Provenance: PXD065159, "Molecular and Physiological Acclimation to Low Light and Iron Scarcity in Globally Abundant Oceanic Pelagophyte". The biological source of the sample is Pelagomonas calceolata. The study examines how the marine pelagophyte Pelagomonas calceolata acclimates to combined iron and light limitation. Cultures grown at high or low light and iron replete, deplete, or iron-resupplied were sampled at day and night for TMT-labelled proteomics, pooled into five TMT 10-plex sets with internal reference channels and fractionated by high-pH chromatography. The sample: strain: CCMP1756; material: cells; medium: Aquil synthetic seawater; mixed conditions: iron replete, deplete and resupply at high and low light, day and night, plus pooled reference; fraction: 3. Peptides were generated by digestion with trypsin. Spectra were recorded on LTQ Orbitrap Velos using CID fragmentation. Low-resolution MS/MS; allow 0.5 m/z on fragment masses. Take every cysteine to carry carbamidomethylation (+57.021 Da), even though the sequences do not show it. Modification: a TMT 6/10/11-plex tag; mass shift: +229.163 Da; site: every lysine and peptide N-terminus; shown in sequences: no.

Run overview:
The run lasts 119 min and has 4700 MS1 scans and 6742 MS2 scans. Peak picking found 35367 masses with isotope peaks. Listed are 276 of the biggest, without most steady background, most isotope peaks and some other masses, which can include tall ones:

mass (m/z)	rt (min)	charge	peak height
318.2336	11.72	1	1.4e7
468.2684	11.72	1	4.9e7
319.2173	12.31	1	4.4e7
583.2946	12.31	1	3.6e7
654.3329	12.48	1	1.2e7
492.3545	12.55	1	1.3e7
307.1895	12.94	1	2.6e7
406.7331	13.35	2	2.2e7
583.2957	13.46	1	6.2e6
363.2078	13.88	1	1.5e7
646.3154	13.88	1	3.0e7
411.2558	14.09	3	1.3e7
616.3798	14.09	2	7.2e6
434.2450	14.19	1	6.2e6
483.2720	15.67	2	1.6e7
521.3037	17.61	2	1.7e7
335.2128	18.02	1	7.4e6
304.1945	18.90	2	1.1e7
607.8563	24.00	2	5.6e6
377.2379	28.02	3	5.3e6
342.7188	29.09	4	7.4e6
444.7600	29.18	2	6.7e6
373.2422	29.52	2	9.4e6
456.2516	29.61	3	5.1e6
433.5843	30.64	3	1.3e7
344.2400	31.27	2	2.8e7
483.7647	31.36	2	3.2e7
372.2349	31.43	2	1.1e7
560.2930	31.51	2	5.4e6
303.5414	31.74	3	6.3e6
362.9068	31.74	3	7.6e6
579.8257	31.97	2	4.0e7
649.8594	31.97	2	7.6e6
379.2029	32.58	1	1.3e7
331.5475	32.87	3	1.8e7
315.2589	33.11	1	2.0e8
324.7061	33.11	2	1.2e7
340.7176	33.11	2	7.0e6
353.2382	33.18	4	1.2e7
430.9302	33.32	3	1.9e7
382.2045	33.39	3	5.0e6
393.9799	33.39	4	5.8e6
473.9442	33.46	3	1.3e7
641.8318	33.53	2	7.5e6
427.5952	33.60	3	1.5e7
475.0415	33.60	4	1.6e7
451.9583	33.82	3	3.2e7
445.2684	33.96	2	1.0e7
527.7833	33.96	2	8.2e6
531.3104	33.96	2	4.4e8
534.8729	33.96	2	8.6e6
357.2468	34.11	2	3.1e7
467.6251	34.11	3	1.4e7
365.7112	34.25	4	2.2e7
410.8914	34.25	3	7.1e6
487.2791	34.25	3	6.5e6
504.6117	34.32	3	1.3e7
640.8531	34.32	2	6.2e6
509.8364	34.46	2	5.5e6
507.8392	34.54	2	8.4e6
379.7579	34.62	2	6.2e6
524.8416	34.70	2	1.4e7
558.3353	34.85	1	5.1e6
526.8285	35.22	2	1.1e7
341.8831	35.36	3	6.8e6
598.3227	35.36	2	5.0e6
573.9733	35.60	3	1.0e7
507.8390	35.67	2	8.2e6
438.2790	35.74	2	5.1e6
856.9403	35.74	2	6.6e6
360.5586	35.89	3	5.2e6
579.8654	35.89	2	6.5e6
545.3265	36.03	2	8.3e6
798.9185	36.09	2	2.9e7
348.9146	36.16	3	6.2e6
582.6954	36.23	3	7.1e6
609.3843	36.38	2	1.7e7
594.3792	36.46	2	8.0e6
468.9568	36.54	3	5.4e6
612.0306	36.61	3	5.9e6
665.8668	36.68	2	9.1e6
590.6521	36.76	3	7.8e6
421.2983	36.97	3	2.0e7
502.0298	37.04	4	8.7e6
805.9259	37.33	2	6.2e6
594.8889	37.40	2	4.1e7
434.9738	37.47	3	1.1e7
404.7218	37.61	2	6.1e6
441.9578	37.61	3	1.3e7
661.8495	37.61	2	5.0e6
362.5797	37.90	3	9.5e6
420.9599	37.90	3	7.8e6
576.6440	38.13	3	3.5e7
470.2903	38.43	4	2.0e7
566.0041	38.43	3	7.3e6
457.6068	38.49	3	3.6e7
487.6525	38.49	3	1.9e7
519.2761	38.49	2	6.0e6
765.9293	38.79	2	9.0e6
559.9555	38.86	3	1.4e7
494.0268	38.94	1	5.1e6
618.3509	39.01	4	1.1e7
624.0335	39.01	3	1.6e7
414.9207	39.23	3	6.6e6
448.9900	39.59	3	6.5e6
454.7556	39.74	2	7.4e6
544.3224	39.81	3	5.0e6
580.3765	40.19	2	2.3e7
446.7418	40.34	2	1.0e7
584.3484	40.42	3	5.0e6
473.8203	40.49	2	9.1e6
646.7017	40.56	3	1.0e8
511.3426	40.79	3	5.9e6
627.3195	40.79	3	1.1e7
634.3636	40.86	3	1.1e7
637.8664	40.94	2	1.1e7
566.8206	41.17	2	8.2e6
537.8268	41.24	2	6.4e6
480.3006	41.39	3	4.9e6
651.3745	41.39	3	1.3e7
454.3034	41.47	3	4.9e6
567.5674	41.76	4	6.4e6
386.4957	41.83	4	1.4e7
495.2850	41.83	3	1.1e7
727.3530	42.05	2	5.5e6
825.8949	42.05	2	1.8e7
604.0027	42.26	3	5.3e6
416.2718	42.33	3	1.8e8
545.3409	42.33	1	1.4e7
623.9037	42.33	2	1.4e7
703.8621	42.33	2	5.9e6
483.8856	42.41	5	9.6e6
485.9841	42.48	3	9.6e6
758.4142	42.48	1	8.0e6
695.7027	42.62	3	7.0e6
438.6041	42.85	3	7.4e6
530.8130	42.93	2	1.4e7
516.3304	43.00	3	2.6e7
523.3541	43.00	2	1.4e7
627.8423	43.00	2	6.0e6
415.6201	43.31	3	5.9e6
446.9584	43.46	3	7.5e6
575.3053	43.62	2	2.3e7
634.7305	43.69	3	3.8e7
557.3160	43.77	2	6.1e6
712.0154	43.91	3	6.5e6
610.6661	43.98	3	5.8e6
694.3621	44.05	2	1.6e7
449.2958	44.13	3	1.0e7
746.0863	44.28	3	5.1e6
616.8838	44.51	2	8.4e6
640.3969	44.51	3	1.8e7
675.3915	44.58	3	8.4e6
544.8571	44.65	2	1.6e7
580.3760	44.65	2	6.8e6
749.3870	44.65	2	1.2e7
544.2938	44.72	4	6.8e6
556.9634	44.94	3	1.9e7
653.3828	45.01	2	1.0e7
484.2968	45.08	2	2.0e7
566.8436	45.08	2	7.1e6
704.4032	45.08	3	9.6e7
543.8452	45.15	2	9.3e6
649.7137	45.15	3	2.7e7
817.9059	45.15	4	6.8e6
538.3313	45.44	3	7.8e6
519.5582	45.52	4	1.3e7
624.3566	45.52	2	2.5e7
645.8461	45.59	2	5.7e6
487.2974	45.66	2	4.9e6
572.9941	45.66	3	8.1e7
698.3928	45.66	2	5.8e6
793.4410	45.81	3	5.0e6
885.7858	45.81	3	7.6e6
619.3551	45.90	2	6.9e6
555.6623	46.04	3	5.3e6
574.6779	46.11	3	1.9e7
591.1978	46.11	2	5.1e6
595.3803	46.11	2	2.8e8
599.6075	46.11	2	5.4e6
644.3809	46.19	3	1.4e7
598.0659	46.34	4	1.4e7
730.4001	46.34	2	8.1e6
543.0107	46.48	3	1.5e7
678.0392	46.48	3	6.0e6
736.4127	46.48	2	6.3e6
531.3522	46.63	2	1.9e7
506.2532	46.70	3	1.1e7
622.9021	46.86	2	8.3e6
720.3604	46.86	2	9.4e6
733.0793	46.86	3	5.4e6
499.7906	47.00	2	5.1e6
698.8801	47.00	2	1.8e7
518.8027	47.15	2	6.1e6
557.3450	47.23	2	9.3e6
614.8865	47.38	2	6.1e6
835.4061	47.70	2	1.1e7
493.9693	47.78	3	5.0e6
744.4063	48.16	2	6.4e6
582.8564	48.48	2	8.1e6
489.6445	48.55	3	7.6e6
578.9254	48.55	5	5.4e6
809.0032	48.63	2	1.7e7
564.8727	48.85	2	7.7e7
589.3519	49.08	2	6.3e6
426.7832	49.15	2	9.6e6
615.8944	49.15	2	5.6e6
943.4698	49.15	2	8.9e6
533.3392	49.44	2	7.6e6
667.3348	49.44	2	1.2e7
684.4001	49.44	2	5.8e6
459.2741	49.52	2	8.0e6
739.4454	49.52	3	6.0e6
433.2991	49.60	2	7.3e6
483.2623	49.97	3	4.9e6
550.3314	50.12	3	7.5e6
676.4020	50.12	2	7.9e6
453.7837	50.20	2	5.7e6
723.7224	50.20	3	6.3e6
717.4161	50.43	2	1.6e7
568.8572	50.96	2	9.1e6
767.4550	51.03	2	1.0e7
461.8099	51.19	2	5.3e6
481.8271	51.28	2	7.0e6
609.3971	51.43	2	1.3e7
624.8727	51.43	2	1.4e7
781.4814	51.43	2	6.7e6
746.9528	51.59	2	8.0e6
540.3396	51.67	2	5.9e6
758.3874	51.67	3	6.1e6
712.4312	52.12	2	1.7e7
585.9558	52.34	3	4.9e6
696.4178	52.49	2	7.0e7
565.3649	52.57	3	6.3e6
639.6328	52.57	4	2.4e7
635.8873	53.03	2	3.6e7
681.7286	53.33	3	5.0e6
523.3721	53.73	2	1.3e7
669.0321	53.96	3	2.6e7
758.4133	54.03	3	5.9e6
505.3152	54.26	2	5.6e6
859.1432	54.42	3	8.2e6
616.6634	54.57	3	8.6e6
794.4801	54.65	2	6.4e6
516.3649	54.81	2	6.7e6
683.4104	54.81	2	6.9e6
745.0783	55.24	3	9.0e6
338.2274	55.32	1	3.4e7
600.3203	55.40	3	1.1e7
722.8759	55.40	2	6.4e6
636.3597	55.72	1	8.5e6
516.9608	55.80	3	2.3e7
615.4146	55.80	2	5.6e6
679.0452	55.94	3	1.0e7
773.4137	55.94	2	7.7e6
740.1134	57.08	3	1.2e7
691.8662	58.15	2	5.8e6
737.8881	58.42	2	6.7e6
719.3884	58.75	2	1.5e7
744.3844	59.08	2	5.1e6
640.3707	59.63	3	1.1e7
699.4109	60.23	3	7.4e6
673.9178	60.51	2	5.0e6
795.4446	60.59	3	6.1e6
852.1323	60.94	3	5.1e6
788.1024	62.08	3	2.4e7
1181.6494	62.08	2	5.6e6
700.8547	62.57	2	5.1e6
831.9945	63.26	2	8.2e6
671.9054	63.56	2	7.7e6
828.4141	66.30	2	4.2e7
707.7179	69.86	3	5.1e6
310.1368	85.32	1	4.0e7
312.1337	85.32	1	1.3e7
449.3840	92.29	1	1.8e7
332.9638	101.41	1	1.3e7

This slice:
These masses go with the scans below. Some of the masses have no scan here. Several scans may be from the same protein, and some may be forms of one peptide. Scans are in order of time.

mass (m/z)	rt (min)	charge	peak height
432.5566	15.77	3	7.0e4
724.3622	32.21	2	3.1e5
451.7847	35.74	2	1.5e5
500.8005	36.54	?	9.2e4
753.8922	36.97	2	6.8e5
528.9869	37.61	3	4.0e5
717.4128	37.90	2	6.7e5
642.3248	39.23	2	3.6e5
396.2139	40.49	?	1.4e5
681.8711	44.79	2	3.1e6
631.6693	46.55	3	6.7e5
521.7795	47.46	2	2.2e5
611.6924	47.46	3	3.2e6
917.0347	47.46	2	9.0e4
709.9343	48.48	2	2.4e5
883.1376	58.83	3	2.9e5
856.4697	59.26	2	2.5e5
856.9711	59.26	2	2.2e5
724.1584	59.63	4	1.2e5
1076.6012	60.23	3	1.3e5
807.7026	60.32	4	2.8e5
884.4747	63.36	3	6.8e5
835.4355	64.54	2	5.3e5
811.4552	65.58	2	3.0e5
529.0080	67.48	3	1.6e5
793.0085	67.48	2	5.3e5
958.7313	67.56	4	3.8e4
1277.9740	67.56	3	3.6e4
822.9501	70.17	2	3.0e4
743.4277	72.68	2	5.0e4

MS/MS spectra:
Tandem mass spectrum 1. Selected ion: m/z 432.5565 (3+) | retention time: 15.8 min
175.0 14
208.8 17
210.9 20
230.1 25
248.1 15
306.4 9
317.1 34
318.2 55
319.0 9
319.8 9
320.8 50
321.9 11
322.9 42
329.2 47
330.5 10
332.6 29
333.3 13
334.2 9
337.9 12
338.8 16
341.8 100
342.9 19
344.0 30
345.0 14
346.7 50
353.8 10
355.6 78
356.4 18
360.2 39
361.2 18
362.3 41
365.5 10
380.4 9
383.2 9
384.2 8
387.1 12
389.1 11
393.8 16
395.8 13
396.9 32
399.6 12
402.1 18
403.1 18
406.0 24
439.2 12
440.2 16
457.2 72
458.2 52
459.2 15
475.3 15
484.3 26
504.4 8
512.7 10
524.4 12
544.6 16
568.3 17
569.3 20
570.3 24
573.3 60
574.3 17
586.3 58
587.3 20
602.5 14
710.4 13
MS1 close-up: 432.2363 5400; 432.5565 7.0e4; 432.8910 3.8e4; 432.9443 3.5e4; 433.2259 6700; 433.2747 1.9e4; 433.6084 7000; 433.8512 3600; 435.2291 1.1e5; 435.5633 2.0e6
Assignment: VEDHEQGPR 0.99
Protein: Uncharacterized protein (PECAL_1P00590, A0A8J2WQW8)
Fragment ions: b4++ 355.6, y4 457.2, b3 573.3, y5 586.3, y3 or b1 329.2, y6++ 362.3, b6++ or y8++ 484.3, y5 M+1 587.3, b3 M+1 574.3, y1 175.0, b4 710.4, b7++ 512.7

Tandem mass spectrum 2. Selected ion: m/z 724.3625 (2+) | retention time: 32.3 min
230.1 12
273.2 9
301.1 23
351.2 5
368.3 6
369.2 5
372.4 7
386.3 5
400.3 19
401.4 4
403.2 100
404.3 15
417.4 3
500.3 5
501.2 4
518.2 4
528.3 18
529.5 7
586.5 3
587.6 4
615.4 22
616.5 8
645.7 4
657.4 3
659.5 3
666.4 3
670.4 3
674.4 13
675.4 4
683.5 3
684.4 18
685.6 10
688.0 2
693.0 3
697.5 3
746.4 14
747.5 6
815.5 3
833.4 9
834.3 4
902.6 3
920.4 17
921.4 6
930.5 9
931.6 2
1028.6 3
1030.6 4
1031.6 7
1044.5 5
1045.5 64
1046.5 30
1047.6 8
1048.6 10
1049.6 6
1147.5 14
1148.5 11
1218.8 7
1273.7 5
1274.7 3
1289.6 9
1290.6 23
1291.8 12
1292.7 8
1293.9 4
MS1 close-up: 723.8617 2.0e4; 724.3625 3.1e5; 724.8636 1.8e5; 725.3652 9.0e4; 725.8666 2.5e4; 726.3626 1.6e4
Assignment: AVQSSPMDGNGR 0.99
Protein: F5/8 type C domain-containing protein (PECAL_6P12200, A0A8J2X3Z6)
Fragment ions: y4 403.2, b8 1045.5, b8 M+1 1046.5, b1 301.1, b4 615.4, b2 400.3, b5-H2O 684.4, b3 528.3, y9 920.4, y4 M+1 404.3, y11 1147.5, y7 746.4, a5 674.4, y11 M+1 1148.5, y10 1048.6, a1 273.2, b7 930.5, y8 833.4, b4 M+1 616.5, a2 372.4, b3 M+1 529.5, y7 M+1 747.5, y9 M+1 921.4, y10 M+1 1049.6, y4-NH3 386.3, b11 1273.7, y5 518.2, y8 M+1 834.3, b2 M+1 401.4, b8-NH3 1028.6, b11 M+1 1274.7, b7 M+1 931.6

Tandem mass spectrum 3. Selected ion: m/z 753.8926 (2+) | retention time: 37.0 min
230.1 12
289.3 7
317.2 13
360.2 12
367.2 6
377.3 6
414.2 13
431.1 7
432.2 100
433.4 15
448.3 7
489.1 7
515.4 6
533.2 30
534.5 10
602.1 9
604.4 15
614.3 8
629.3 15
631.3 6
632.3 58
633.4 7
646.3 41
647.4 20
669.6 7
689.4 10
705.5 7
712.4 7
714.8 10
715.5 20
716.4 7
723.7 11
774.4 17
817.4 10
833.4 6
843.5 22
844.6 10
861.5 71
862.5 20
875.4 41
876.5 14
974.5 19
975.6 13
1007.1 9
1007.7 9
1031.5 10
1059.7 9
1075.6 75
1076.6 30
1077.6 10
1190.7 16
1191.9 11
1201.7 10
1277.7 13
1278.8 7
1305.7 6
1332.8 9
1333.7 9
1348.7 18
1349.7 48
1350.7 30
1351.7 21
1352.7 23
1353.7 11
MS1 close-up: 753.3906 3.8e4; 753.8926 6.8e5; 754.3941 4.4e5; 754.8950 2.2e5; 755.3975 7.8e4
Assignment: SDTVTQPTAAMR 0.99
Protein: Aromatic amino acid beta-eliminating lyase/threonine aldolase domain-containing protein (PECAL_5P28590, A0A8J2T1Z4)
Fragment ions: b2 432.2, y10 1075.6, b6 861.5, b4 632.3, y6 646.3, y8 875.4, b3 533.2, y10 M+1 1076.6, b6-H2O 843.5, b6 M+1 862.5, y6 M+1 647.4, y9 974.5, y7 774.4, y11 1190.7, b2 M+1 433.4, a4 604.4, y6-NH3 629.3, y8 M+1 876.5, b1 317.2, b2-H2O 414.2, y9 M+1 975.6, y3-NH3 360.2, a8 1031.5, b10 1201.7, b6-H2O M+1 844.6, b11 M+1 1333.7, b11 1332.8, b4-H2O 614.3, b4 M+1 633.4, y4 448.3, a1 289.3, a5 705.5, y3 377.3, a6 833.4, b3-H2O 515.4

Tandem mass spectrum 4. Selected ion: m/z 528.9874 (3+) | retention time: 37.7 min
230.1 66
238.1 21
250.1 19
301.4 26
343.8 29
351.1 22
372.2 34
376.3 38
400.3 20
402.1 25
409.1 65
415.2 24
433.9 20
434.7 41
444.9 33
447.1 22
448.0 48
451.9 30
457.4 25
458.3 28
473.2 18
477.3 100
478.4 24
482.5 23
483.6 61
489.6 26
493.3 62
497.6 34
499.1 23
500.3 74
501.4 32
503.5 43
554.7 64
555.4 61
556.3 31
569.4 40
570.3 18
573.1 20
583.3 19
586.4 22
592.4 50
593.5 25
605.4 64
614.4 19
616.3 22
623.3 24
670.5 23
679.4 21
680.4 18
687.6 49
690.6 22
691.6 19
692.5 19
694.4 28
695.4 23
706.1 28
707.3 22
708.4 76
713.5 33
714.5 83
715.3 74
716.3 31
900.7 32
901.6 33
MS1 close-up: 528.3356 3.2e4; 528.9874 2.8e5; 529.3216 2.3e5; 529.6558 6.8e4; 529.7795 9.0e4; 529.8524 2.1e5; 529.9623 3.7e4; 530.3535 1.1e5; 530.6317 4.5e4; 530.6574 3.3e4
Assignment: LRSPPNVDTK 0.99
Protein: Sugar phosphate transporter domain-containing protein (PCAL00307_LOCUS3349, A0A7S3ZMF2)
Fragment ions: y2 477.3, y7++ 500.3, b9++ 605.4, b8++ 554.7, y3 592.4, b6++ 448.0, y1 376.3, b7++ 497.6, y6++ 451.9, y3 M+1 593.5, y9+++ 415.2, y2 M+1 478.4, b3 586.4

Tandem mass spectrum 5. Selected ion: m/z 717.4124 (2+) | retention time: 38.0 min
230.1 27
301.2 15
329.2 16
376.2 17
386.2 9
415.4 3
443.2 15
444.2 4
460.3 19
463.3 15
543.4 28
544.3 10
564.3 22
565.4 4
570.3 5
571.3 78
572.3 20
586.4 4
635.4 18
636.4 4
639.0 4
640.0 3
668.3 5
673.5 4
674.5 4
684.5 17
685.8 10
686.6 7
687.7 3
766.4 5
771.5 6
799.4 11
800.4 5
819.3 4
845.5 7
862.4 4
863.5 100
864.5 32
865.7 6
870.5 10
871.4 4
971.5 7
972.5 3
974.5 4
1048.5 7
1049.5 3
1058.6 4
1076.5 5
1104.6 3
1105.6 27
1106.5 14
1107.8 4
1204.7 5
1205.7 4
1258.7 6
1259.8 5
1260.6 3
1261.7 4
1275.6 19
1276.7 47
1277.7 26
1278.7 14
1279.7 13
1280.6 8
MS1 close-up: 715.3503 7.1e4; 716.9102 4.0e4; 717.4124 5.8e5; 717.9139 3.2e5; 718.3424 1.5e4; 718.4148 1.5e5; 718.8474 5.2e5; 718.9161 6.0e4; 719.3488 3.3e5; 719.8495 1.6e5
Assignment: VGGQPMATSK 0.99
Protein: methionine--tRNA ligase (PCAL00307_LOCUS13405, A0A7S4E9B1)
Fragment ions: y6 863.5, b4 571.3, y6 M+1 864.5, a4 543.4, y9 1105.6, y3 564.3, b4 M+1 572.3, y4 635.4, y1 376.2, b1 329.2, y2 463.3, b3 443.2, a1 301.2, y9 M+1 1106.5, b6 799.4, b7 870.5, b2 386.2, y8 1048.5, b8 971.5, y6-H2O 845.5, y5 766.4, b5 668.3, b6 M+1 800.4, y3 M+1 565.4, b7 M+1 871.4, b9 1058.6, y4 M+1 636.4, b3 M+1 444.2, y7-NH3 974.5, y8 M+1 1049.5, b8 M+1 972.5

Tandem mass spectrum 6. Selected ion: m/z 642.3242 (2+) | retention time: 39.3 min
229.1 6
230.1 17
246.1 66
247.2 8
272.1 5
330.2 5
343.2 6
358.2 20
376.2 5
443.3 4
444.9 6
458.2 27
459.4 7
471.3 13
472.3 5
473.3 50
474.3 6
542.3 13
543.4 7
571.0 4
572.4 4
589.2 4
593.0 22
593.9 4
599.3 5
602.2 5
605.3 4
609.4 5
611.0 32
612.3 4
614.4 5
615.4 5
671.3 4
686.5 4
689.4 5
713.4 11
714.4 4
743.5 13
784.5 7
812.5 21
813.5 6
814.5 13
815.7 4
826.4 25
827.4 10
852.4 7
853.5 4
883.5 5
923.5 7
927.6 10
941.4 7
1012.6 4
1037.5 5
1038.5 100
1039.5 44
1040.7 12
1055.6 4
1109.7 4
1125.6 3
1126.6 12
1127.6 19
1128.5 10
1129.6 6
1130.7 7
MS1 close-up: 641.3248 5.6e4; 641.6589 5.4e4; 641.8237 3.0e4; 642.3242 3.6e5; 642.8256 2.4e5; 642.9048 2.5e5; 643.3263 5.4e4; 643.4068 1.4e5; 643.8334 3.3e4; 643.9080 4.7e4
Assignment: LDGSSYADAR 0.95
Protein: SET domain-containing protein (PECAL_3P05180, A0A8J2SNB7)
Fragment ions: b8 1038.5, y2 246.1, b8 M+1 1039.5, b2 458.2, y8 826.4, y9++ 471.3, y8 M+1 827.4, y9 941.4, b6 852.4, b7 923.5, b2 M+1 459.4, y2-NH3 229.1, b4 602.2, b5 689.4, b9 1109.7, b5-H2O 671.3, b6 M+1 853.5

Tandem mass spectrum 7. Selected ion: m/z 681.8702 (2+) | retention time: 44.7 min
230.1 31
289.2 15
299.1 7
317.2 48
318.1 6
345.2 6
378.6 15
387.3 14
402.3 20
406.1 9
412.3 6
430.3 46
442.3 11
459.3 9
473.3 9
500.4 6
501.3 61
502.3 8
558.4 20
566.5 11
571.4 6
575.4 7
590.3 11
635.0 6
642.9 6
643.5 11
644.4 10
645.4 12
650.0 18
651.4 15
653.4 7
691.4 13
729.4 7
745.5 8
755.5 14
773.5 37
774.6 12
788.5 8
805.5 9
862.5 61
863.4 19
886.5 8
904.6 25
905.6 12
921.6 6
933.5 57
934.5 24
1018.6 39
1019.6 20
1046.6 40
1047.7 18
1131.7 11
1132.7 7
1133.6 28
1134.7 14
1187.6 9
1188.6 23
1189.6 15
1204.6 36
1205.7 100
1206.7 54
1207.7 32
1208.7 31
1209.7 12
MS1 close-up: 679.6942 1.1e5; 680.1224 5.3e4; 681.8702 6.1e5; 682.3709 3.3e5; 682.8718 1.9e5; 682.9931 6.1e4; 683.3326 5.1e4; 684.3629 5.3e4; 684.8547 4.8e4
Assignment: SLAGNTMNIGR 0.99
Protein: Cell division protein FtsZ (PECAL_6P05840, A0A8J2T1V5)
Fragment ions: y8 862.5, b3 501.3, y9 933.5, b1 317.2, b2 430.3, y10 1046.6, b8 1018.6, b6 773.5, b7 904.6, y9 M+1 934.5, b10 1188.6, b8 M+1 1019.6, b4 558.4, a2 402.3, y8 M+1 863.4, y10 M+1 1047.7, b10 M+1 1189.6, a1 289.2, b6-H2O 755.5, y6 691.4, b6 M+1 774.6, b7 M+1 905.6, y4-NH3 442.3, y5 590.3, b9 1131.7, y7 805.5, a3 473.3, y4 459.3, a6 745.5, b3 M+1 502.3, y7-NH3 788.5, b7-H2O 886.5, b9 M+1 1132.7, b2-H2O 412.3, y3 345.2

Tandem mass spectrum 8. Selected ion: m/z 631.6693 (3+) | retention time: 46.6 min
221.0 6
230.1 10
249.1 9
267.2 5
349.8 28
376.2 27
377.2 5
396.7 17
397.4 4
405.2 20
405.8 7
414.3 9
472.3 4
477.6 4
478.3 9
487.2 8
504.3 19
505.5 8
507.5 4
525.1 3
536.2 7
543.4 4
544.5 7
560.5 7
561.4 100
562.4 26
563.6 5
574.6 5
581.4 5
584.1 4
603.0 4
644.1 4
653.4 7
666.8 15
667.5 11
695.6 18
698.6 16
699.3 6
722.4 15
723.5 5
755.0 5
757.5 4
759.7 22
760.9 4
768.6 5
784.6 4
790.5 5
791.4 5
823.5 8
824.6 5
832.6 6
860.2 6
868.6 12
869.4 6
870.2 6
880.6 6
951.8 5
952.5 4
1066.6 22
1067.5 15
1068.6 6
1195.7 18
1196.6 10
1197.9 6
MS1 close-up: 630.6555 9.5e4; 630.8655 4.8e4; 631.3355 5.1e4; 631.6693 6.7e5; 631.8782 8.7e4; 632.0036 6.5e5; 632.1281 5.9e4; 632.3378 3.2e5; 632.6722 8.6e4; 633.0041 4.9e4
Assignment: TFMLTGADEHGQK 0.99
Protein: methionine--tRNA ligase (PCAL00307_LOCUS13405, A0A7S4E9B1)
Fragment ions: y3 561.4, y4++ 349.8, y1 376.2, y3 M+1 562.4, b12++ 759.7, b8 1066.6, y2 504.3, b11++ 695.6, b9 1195.7, b8 M+1 1067.5, b10++ 666.8, b4 722.4, b9 M+1 1196.6, y5++ 414.3, b2 478.3, y2-NH3 487.2, b5 823.5, y2 M+1 505.5, a3 581.4, y1 M+1 377.2, b4 M+1 723.5, b5 M+1 824.6, y3-H2O 543.4, y7++ 507.5

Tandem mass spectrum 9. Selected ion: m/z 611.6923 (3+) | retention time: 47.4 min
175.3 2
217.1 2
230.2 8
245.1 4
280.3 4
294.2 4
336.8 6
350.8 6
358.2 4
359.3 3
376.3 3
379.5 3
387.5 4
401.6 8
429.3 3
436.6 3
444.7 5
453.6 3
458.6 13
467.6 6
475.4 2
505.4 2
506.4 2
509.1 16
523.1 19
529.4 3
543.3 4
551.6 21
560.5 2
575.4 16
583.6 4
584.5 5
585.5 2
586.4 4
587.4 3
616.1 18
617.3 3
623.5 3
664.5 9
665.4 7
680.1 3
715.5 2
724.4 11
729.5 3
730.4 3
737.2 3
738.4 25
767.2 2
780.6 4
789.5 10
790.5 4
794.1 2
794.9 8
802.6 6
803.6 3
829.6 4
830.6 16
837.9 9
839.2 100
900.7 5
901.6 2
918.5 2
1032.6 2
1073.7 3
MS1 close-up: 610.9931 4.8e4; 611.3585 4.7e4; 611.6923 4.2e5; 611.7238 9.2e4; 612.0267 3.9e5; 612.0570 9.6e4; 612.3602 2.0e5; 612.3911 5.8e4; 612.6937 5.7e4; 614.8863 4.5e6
Assignment: KLTNEGEPFLAR 0.99
Protein: Uncharacterized protein (PECAL_3P09100, A0A8J2SFI4)
Fragment ions: b9++ 738.4, b6++ 551.6, b5++ 523.1, b7++ 616.1, b4++ 458.6, y7 789.5, b8++ 664.5, b3++ 401.6, y7 M+1 790.5, y9 1032.6, y4 506.4, y1 175.3, y8 918.5

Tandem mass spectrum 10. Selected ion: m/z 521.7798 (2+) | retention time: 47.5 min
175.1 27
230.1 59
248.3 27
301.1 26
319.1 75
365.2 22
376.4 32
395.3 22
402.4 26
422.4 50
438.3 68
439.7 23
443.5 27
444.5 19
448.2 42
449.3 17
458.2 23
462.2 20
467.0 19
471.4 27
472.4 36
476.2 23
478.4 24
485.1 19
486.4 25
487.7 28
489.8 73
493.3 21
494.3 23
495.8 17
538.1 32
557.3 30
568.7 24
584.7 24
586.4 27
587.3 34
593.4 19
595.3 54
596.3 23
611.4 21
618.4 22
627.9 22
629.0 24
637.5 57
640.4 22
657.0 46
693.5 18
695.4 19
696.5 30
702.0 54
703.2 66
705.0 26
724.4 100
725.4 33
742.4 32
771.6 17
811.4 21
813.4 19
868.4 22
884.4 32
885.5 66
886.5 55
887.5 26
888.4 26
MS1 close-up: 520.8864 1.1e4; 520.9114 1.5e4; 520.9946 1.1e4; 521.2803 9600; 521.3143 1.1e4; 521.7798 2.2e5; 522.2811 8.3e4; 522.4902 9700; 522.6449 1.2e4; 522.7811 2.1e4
Assignment: AFFESGR 0.98
Protein: Ubiquitin-like domain-containing protein (PECAL_2P09200, A0A8J2SJZ0)
Fragment ions: b4 724.4, y3 319.1, y5 or b3 595.3, y4 or b2 448.2, b4 M+1 725.4, y6 742.4, y1 175.1, b1 or y3-H2O 301.1, b6 868.4, b5 811.4

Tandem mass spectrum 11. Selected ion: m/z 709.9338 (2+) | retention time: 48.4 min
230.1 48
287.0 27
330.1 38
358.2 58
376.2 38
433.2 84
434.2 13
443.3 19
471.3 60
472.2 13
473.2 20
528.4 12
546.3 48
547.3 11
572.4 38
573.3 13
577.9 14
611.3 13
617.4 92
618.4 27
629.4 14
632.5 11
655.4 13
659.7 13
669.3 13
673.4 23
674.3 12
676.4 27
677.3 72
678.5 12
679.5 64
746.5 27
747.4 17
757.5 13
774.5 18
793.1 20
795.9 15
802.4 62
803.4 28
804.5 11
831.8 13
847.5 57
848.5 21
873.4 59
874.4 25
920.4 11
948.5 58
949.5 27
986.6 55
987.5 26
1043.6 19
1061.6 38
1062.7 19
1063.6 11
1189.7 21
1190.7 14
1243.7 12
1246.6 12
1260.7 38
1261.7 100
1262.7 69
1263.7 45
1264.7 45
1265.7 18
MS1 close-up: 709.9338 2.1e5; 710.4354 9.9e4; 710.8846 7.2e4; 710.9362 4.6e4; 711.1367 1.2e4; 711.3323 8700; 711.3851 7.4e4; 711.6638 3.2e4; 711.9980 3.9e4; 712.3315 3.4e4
Assignment: GALTTEALGK 0.99
Protein: Uncharacterized protein (PCAL00307_LOCUS17657, A0A7S4A3C1)
Fragment ions: y4 617.4, y2 433.2, b6 802.4, b3 471.3, b7 873.4, b2 358.2, y7 948.5, y6 847.5, b8 986.6, y3 546.3, y1 376.2, y8 1061.6, a2 330.1, b4 572.4, b6 M+1 803.4, y7 M+1 949.5, b1 287.0, y4 M+1 618.4, y5 746.5, b8 M+1 987.5, b7 M+1 874.4, b5 673.4, y6 M+1 848.5, a3 443.3, b9 1043.6, y8 M+1 1062.7, b4 M+1 573.3, y2 M+1 434.2, b3 M+1 472.2, b5-H2O 655.4, y3-H2O 528.4, b5 M+1 674.3, y3 M+1 547.3

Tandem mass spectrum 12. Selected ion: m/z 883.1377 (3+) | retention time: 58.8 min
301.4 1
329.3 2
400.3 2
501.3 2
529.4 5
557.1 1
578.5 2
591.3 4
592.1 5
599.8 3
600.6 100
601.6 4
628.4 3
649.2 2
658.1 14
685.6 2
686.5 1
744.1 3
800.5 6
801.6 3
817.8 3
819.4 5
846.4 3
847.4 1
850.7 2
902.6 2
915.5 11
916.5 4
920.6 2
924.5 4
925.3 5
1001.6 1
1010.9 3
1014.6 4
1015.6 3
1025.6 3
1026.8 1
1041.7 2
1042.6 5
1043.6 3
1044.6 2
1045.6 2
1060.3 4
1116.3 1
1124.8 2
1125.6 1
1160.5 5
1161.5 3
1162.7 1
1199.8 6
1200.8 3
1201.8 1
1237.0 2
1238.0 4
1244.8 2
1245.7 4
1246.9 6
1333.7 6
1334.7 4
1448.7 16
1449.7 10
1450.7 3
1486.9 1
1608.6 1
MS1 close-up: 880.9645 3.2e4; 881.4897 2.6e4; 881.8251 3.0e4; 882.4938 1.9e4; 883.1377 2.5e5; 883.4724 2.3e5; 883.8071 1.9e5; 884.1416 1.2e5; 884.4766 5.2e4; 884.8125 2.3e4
Assignment: VAEVGDDVFGDDPTVQKLER 0.99
Protein: Aromatic amino acid beta-eliminating lyase/threonine aldolase domain-containing protein (PECAL_5P28590, A0A8J2T1Z4)
Fragment ions: y8++ 600.6, b12 1448.7, y9++ 658.1, b7 915.5, b12 M+1 1449.7, b6 800.5, b11 1333.7, y8 1199.8, b3 529.4, b8 1014.6, b7 M+1 916.5, b11 M+1 1334.7, y17++ 1060.3, y14++ 924.5, y8 M+1 1200.8, b4 628.4, b6 M+1 801.6, b8 M+1 1015.6, y5 902.6, b1 329.3, y11 1486.9

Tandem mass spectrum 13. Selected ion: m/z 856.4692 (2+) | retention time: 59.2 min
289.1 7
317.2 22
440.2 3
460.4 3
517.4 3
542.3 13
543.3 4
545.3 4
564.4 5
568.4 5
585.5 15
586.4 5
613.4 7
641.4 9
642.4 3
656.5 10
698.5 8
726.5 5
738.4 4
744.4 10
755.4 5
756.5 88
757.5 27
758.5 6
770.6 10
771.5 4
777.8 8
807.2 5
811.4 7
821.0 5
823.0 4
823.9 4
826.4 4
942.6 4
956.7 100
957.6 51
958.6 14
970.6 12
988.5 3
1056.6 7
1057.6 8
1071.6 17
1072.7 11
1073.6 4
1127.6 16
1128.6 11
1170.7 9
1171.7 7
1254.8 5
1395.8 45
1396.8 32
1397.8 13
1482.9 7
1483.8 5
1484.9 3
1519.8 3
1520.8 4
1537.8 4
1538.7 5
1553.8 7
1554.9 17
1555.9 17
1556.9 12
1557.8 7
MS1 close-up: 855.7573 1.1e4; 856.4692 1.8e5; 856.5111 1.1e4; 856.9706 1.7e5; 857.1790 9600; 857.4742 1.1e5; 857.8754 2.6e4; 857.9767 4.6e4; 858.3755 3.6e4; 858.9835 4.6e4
Assignment: SPQVDWNAPLSLR 0.99
Protein: F5/8 type C domain-containing protein (PECAL_6P12200, A0A8J2X3Z6)
Fragment ions: y8 956.7, b5 756.5, y8 M+1 957.6, y12 1395.8, y12 M+1 1396.8, b5 M+1 757.5, b1 317.2, y9 1071.6, b8 1127.6, y5 585.5, b3 542.3, y9 M+1 1072.7, b8 M+1 1128.6, y7 770.6, y6 656.5, b4 641.4, y10 1170.7, y12++ 698.5, b7 1056.6, y10 M+1 1171.7, a4 613.4, y5-NH3 568.4, y5 M+1 586.4, b12 M+1 1538.7, b5-H2O 738.4, b6 942.6, b12 1537.8, y7 M+1 771.5, b12-NH3 1520.8, b3 M+1 543.3, b12-H2O 1519.8, b4 M+1 642.4

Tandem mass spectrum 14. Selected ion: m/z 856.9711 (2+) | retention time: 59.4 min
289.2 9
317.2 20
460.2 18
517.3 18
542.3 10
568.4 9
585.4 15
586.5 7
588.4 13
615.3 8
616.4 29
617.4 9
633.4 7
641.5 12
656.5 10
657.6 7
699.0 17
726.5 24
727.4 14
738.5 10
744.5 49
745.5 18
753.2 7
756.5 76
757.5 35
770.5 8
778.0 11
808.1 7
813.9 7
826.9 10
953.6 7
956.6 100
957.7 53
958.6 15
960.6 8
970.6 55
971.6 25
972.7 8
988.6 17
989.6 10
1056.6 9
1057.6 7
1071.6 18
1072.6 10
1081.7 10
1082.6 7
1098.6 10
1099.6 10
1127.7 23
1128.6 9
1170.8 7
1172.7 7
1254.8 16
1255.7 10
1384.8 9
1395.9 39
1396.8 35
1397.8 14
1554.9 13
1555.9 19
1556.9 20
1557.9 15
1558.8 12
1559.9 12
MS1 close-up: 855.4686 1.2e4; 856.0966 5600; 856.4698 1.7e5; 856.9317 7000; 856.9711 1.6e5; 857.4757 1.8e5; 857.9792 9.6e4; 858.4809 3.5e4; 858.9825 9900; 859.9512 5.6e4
Assignment: SPQVDWNAPLSLR at M+1 0.99
Protein: F5/8 type C domain-containing protein (PECAL_6P12200, A0A8J2X3Z6)
Fragment ions: y8 956.6, b5 756.5, y8 M+1 957.7, y12 1395.9, b5 M+1 757.5, y12 M+1 1396.8, b8 1127.7, b1 317.2, y9 1071.6, y5 585.4, b4 641.5, y9 M+1 1072.6, b3 542.3, b5-H2O 738.5, y6 656.5, b8 M+1 1128.6, b7 1056.6, a1 289.2, y5-NH3 568.4, y7 770.5, y10 1170.8, b7 M+1 1057.6, y5 M+1 586.5

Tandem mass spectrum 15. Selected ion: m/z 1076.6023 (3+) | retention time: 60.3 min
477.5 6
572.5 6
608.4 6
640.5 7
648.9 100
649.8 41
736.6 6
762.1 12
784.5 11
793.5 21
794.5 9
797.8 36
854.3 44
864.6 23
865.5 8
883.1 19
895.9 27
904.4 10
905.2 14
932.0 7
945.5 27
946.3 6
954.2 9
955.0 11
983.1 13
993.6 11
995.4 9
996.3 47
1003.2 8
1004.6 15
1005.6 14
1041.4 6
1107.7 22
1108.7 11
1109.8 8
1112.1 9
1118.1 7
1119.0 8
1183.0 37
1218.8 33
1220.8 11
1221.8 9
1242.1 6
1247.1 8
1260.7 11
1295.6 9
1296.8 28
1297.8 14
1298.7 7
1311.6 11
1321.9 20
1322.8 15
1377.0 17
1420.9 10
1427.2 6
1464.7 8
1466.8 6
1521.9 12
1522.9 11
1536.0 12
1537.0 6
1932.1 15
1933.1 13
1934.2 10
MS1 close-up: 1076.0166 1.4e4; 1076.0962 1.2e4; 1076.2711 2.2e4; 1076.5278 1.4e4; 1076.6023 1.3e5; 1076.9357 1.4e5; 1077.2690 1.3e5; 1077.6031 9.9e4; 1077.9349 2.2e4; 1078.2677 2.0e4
Assignment: APAKLQNDPEAITVTLNEAGQMTK 0.99
Protein: Uncharacterized protein (PECAL_5P14700, A0A8J2SZV4)
Fragment ions: b8++ 648.9, b12++ 854.3, b18++ 1183.0, b11++ 797.8, b8 1296.8, y6 864.6, y8 1107.7, y5 793.5, y10 1321.9, y16 1932.1, b15++ 1004.6, y10 M+1 1322.8, b8 M+1 1297.8, y16 M+1 1933.1, y12 1521.9, y8 M+1 1108.7, y7 993.6, y9 1220.8, y11 1420.9, b13++ 904.4, b14++ 954.2, y9 M+1 1221.8, y5 M+1 794.5, y23++ 1464.7, y6 M+1 865.5, b20++ 1247.1, b17++ 1118.1, y2 477.5, y3 608.4, y4 736.6, b23++ 1427.2

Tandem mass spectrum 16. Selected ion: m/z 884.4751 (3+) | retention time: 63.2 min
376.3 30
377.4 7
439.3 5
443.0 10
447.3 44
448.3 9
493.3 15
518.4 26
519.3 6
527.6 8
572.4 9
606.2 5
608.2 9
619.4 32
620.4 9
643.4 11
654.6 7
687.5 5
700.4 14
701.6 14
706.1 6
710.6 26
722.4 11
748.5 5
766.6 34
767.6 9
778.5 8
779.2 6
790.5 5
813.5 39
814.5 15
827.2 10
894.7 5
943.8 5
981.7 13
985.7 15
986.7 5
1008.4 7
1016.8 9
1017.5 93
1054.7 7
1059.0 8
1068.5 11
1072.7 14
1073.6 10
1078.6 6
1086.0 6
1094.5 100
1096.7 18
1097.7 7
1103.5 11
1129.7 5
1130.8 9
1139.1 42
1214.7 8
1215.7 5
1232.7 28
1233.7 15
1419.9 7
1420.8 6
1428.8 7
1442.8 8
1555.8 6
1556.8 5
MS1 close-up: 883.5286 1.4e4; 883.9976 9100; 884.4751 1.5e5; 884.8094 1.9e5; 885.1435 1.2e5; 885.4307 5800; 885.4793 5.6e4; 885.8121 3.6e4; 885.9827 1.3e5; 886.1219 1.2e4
Assignment: AAEAAGLATSCPLLDSQFTAAK 0.99
Protein: Cell division protein FtsZ (PECAL_6P05840, A0A8J2T1V5)
Fragment ions: b20-H2O++ 1094.5, y2 447.3, b7 813.5, y5 766.6, y4 619.4, y1 376.3, b11 1232.7, y11++ 710.6, y3 518.4, y8 1096.7, b11 M+1 1233.7, b9 985.7, b7 M+1 814.5, b9++ 493.3, b10 1072.7, y11-H2O++ 701.6, b6 700.4, y7 981.7, b20++ 1103.5, b5 643.4, b15-H2O++ 827.2, b10 M+1 1073.6, b8++ 443.0, b4 572.4, y4 M+1 620.4, y5 M+1 767.6, y2 M+1 448.3, b13 1442.8, b14++ 778.5, b11-H2O 1214.7, y8 M+1 1097.7, b10-H2O 1054.7, y11 1419.9, y1 M+1 377.4, y3 M+1 519.3, b14 1555.8, y11 M+1 1420.8, y8-H2O 1078.6, y12++ 790.5, b21-H2O++ 1129.7, y5-H2O 748.5, y6 894.7, b9 M+1 986.7, b11-H2O M+1 1215.7, b14 M+1 1556.8, b17++ 943.8

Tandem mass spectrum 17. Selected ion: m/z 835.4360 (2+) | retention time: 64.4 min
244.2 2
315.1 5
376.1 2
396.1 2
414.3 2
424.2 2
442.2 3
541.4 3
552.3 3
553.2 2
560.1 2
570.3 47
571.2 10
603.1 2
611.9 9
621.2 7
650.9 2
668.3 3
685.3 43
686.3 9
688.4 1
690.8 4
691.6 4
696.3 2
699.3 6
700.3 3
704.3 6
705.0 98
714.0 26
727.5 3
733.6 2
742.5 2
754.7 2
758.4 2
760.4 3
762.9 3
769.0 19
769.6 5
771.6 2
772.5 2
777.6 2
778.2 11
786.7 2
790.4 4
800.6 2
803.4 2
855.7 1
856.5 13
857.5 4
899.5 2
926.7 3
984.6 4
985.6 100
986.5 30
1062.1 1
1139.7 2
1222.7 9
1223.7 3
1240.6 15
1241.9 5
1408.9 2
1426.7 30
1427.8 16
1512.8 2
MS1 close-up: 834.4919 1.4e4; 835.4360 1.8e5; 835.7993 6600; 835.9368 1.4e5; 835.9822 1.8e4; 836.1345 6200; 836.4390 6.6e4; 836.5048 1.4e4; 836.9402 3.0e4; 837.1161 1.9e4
Assignment: IVVDAEEPGTWQP 0.99
Protein: Sugar phosphate transporter domain-containing protein (PCAL00307_LOCUS3349, A0A7S3ZMF2)
Fragment ions: b7 985.6, y5-H2O 570.3, y6 685.3, b7 M+1 986.5, b11 1426.7, b11 M+1 1427.8, b10 1240.6, b6 856.5, b10-H2O 1222.7, y6 M+1 686.3, a1 315.1, b6 M+1 857.5, y6-NH3 668.3, b5 727.5, b2 442.2, b3 541.4, b10-H2O M+1 1223.7, a2 414.3, b9 1139.7, y2 244.2

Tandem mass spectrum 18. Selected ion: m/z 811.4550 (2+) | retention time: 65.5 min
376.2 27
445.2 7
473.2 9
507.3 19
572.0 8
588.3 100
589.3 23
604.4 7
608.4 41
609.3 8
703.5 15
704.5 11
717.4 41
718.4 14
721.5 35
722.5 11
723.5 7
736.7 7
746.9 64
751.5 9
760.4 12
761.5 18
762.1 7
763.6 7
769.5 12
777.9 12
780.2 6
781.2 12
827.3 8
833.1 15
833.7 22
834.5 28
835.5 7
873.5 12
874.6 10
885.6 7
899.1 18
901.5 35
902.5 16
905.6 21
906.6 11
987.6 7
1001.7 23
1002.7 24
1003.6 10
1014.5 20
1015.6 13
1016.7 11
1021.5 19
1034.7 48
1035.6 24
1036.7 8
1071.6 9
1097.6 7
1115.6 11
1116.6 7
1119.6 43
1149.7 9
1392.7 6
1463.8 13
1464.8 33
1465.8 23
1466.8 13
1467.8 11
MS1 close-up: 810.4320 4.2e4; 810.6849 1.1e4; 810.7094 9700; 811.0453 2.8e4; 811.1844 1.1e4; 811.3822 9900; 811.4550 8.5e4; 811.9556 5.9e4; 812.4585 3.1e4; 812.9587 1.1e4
Assignment: GWDEALLTMK 0.99
Protein: peptidylprolyl isomerase (PECAL_5P10750, A0A8J2SYW3)
Fragment ions: b3 588.3, y7 1034.7, b4 717.4, y3 608.4, y4 721.5, b6 901.5, y5 834.5, y1 376.2, y7 M+1 1035.6, b3 M+1 589.3, y6 905.6, b7 1014.5, y2 507.3, b6 M+1 902.5, y4-H2O 703.5, b4 M+1 718.4, b7 M+1 1015.6, y6 M+1 906.6, y4 M+1 722.5, b8 1115.6, y8 1149.7, b2 473.2, y3 M+1 609.3, b8 M+1 1116.6, y5 M+1 835.5, b8-H2O 1097.6, a2 445.2

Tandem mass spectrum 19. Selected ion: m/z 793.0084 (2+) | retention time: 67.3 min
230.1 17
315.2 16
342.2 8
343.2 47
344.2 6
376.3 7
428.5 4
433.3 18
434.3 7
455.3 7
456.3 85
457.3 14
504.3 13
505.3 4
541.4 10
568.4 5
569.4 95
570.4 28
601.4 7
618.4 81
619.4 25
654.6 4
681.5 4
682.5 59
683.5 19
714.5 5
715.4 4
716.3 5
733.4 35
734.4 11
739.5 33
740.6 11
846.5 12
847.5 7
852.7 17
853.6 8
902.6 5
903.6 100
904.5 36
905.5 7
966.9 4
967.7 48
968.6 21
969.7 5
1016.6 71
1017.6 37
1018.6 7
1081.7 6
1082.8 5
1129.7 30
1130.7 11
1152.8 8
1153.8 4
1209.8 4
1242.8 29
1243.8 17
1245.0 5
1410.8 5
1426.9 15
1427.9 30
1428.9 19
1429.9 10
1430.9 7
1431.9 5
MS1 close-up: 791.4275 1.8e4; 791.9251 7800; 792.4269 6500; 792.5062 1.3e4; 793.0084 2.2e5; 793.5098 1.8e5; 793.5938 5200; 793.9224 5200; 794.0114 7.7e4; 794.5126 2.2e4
Assignment: ILILGLDNAGK 0.90; LLIIGLDNAGK 0.05
Protein: ADP-ribosylation factor-like protein 1 (PCAL00307_LOCUS7116, A0A6S8TN75)
Fragment ions for the first candidate: y7 903.6, b3 569.4, b2 456.3, y4 618.4, y8 1016.6, b4 682.5, b7 967.7, b1 343.2, y8 M+1 1017.6, y7 M+1 904.5, y5 733.4, b5 739.5, y9 1129.7, y10 1242.8, b3 M+1 570.4, y4 M+1 619.4, b7 M+1 968.6, b4 M+1 683.5, y2 433.3, b6 852.7, y10 M+1 1243.8, a1 315.2, b2 M+1 457.3, y3 504.3, y6 846.5, b5 M+1 740.6, y9 M+1 1130.7, y5 M+1 734.4, a3 541.4, b9 1152.8, b6 M+1 853.6, y2 M+1 434.3, y1 376.3, y4-NH3 601.4, y6 M+1 847.5, b8 1081.7, y3 M+1 505.3, a4 654.6, a2 428.5, b10 1209.8, b9 M+1 1153.8

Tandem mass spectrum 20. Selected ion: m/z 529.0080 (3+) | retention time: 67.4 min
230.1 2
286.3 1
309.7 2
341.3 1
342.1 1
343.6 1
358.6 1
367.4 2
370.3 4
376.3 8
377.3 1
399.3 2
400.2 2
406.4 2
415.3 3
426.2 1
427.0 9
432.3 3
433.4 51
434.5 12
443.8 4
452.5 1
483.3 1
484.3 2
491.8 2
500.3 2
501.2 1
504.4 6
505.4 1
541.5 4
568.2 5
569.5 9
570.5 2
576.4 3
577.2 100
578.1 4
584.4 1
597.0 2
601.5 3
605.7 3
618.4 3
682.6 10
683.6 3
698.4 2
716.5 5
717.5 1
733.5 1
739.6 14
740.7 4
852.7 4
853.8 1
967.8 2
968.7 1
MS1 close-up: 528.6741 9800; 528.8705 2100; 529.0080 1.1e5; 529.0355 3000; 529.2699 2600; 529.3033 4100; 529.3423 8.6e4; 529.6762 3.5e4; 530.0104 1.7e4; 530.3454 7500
The same neutral mass as scan 19, at another charge and at about the same time. Shared peaks include scan 19's b5, b6, b7, y1, y2, y3, y4 and y5.
Assignment: ILILGLDNAGK 0.90; LLIIGLDNAGK 0.05
Protein: ADP-ribosylation factor-like protein 1 (PCAL00307_LOCUS7116, A0A6S8TN75)
Fragment ions for the first candidate: b9++ 577.2, y2 433.4, b5 739.6, y2 M+1 434.5, b4 682.6, b6++ 427.0, b3 569.5, y1 376.3, y3 504.4, y5-NH3 716.5, b5 M+1 740.7, b5++ 370.3, b6 852.7, y4-NH3 601.5, y4 618.4, b4 M+1 683.6, b7 967.8, y4++ 309.7, b3 M+1 570.5, y5 733.5, y5-NH3 M+1 717.5, y3 M+1 505.4, b6 M+1 853.8, y1 M+1 377.3, b7 M+1 968.7

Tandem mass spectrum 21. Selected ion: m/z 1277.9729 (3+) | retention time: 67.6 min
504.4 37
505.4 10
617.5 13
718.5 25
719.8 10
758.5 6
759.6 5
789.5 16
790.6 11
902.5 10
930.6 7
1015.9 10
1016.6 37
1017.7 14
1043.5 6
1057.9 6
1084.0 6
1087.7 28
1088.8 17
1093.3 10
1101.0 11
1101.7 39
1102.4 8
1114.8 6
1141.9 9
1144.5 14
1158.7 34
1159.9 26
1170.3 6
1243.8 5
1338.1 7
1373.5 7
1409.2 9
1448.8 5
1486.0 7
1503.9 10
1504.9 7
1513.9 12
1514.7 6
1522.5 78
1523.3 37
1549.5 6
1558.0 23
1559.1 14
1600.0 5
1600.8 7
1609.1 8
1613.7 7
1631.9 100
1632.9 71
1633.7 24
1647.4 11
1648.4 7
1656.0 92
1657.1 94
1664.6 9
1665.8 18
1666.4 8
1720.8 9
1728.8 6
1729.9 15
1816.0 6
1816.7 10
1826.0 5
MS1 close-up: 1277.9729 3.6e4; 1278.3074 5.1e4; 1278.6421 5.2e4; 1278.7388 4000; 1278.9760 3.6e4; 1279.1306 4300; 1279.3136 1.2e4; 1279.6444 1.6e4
Assignment: VDGAADSGLEEDDGAPSTTIDDEAIAANLATLQK 0.90
Protein: Uncharacterized protein (PCAL00307_LOCUS20385, A0A7S4A636)
Fragment ions: b15 1631.9, b32-H2O++ 1656.0, b29++ 1522.5, b15 M+1 1632.9, y2 504.4, y7 1016.6, y9 1158.7, y8 1087.7, y9 M+1 1159.9, y4 718.5, b30++ 1558.0, y8 M+1 1088.8, y5 789.5, y7 M+1 1017.7, b10 1144.5, y3 617.5, y19++ 1101.0, b13 1503.9, b8 or y6 902.5, y2 M+1 505.4, b32++ 1664.6, y31++ 1666.4, b13 M+1 1504.9, b15-H2O 1613.7, b17 1816.0, b6 758.5, b21-H2O++ 1114.8, b16 1728.8, y18-H2O++ 1043.5

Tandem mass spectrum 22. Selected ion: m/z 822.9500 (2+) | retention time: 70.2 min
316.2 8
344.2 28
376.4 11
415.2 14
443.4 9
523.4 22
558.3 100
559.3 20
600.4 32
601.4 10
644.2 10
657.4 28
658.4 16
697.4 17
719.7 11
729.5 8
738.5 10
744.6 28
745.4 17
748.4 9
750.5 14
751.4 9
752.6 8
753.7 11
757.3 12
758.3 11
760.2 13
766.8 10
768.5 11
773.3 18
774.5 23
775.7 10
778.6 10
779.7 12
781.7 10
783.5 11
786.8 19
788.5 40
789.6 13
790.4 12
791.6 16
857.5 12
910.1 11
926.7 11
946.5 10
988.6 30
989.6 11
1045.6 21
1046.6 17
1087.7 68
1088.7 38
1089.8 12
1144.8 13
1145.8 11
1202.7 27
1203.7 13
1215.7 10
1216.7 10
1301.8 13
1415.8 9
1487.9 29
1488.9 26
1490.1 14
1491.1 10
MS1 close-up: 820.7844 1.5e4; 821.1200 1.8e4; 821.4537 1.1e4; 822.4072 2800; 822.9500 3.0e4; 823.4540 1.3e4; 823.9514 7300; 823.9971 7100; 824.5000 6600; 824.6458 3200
Assignment: NVDVMQEVAAALR 0.99
Protein: Nucleolar protein 56 (PCAL00307_LOCUS11142, A0A7S3ZVW1)
Fragment ions: b3 558.3, y10 1087.7, b5 788.5, y10 M+1 1088.7, y6 600.4, y9 988.6, b4 657.4, b1 344.2, y11 1202.7, b7 1045.6, b3 M+1 559.3, b7 M+1 1046.6, b4 M+1 658.4, y12 1301.8, b5 M+1 789.6, y11 M+1 1203.7, y8 857.5, y9 M+1 989.6, b9 1215.7, y6 M+1 601.4, b2 443.4, y7 729.5, a1 316.2

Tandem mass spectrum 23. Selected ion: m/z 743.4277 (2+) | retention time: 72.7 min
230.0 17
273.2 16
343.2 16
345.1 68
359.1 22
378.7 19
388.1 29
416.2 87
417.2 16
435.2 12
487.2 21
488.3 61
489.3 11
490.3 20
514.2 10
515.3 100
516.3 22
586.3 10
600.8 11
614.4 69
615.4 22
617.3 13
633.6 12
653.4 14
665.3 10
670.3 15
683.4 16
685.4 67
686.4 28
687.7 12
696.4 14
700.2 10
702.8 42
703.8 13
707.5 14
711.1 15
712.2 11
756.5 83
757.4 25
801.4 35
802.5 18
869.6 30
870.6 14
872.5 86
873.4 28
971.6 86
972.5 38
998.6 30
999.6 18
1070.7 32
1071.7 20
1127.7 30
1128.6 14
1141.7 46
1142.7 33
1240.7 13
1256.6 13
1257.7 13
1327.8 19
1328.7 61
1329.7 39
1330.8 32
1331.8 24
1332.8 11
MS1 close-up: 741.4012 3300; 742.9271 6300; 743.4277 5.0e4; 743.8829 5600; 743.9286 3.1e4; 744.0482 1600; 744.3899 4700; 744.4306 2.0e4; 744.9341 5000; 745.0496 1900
Assignment: DAVVAALEELAR 0.99
Protein: Plastid lipid-associated protein/fibrillin conserved domain-containing protein (PECAL_5P28630, A0A8J2SVX1)
Fragment ions: b3 515.3, b2 416.2, y8 872.5, y9 971.6, b6 756.5, b4 614.4, b1 345.1, b5 685.4, y4 488.3, y11 1141.7, y9 M+1 972.5, y7 801.4, y11 M+1 1142.7, y10 1070.7, b7 869.6, b9 1127.7, b8 998.6, a2 388.1, y8 M+1 873.4, b5 M+1 686.4, b6 M+1 757.4, y3 359.1, b4 M+1 615.4, b3 M+1 516.3, a3 487.2, y10 M+1 1071.7, b8 M+1 999.6, y7 M+1 802.5, b2 M+1 417.2, b7 M+1 870.6, b9 M+1 1128.6, y5 617.3, b10 1240.7, y4 M+1 489.3, a4 586.3

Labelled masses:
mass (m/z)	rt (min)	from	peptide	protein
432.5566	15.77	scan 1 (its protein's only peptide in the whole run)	VEDHEQGPR	Uncharacterized protein (A0A8J2WQW8) (rests on one peptide)
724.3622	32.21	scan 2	AVQSSPMDGNGR	F5/8 type C domain-containing protein (A0A8J2X3Z6)
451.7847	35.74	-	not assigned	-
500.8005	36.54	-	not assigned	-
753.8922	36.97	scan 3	SDTVTQPTAAMR	Aromatic amino acid beta-eliminating lyase/threonine aldolase domain-containing protein (A0A8J2T1Z4)
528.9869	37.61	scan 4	LRSPPNVDTK	Sugar phosphate transporter domain-containing protein (A0A7S3ZMF2)
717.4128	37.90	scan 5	VGGQPMATSK	methionine--tRNA ligase (A0A7S4E9B1)
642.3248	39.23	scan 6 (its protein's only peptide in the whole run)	LDGSSYADAR	SET domain-containing protein (A0A8J2SNB7) (rests on one peptide)
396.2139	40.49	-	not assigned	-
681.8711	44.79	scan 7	SLAGNTMNIGR	Cell division protein FtsZ (A0A8J2T1V5)
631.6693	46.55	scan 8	TFMLTGADEHGQK	methionine--tRNA ligase (A0A7S4E9B1)
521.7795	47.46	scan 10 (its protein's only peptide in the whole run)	AFFESGR	Ubiquitin-like domain-containing protein (A0A8J2SJZ0) (rests on one peptide)
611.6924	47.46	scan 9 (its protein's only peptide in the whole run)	KLTNEGEPFLAR	Uncharacterized protein (A0A8J2SFI4) (rests on one peptide)
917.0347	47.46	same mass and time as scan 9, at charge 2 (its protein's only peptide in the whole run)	KLTNEGEPFLAR	Uncharacterized protein (A0A8J2SFI4) (rests on one peptide)
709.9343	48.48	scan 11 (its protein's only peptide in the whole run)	GALTTEALGK	Uncharacterized protein (A0A7S4A3C1) (rests on one peptide)
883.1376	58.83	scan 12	VAEVGDDVFGDDPTVQKLER	Aromatic amino acid beta-eliminating lyase/threonine aldolase domain-containing protein (A0A8J2T1Z4)
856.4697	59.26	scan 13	SPQVDWNAPLSLR	F5/8 type C domain-containing protein (A0A8J2X3Z6)
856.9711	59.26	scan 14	SPQVDWNAPLSLR at M+1	F5/8 type C domain-containing protein (A0A8J2X3Z6)
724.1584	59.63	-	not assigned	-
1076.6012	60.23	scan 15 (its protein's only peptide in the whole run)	APAKLQNDPEAITVTLNEAGQMTK	Uncharacterized protein (A0A8J2SZV4) (rests on one peptide)
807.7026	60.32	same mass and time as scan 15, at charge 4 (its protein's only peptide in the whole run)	APAKLQNDPEAITVTLNEAGQMTK	Uncharacterized protein (A0A8J2SZV4) (rests on one peptide)
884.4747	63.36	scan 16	AAEAAGLATSCPLLDSQFTAAK	Cell division protein FtsZ (A0A8J2T1V5)
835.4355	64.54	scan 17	IVVDAEEPGTWQP	Sugar phosphate transporter domain-containing protein (A0A7S3ZMF2)
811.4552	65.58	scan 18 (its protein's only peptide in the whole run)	GWDEALLTMK	peptidylprolyl isomerase (A0A8J2SYW3) (rests on one peptide)
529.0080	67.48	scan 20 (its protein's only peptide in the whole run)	ILILGLDNAGK	ADP-ribosylation factor-like protein 1 (A0A6S8TN75) (rests on one peptide)
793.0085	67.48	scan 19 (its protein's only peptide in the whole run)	ILILGLDNAGK	ADP-ribosylation factor-like protein 1 (A0A6S8TN75) (rests on one peptide)
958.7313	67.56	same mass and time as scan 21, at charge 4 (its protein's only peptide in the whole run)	VDGAADSGLEEDDGAPSTTIDDEAIAANLATLQK	Uncharacterized protein (A0A7S4A636) (rests on one peptide)
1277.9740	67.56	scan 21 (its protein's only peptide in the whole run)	VDGAADSGLEEDDGAPSTTIDDEAIAANLATLQK	Uncharacterized protein (A0A7S4A636) (rests on one peptide)
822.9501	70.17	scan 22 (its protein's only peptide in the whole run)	NVDVMQEVAAALR	Nucleolar protein 56 (A0A7S3ZVW1) (rests on one peptide)
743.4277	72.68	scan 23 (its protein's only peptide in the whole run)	DAVVAALEELAR	Plastid lipid-associated protein/fibrillin conserved domain-containing protein (A0A8J2SVX1) (rests on one peptide)

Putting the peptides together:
- Scans 2, 13 and 14: 2 peptides of F5/8 type C domain-containing protein (PECAL_6P12200, A0A8J2X3Z6). These scans cover residues 24-48 of its 222 residues.
- Scans 3 and 12: 2 peptides of Aromatic amino acid beta-eliminating lyase/threonine aldolase domain-containing protein (PECAL_5P28590, A0A8J2T1Z4). These scans cover residues 32-43 and 48-67 of its 371 residues.
- Scans 4 and 17: 2 peptides of Sugar phosphate transporter domain-containing protein (PCAL00307_LOCUS3349, A0A7S3ZMF2). These scans cover residues 124-133 and 384-396 of its 396 residues.
- Scans 5 and 8: 2 peptides of methionine--tRNA ligase (PCAL00307_LOCUS13405, A0A7S4E9B1). These scans cover residues 215-227 and 722-731 of its 954 residues.
- Scans 7 and 16: 2 peptides of Cell division protein FtsZ (PECAL_6P05840, A0A8J2T1V5). These scans cover residues 107-117 and 291-312 of its 647 residues.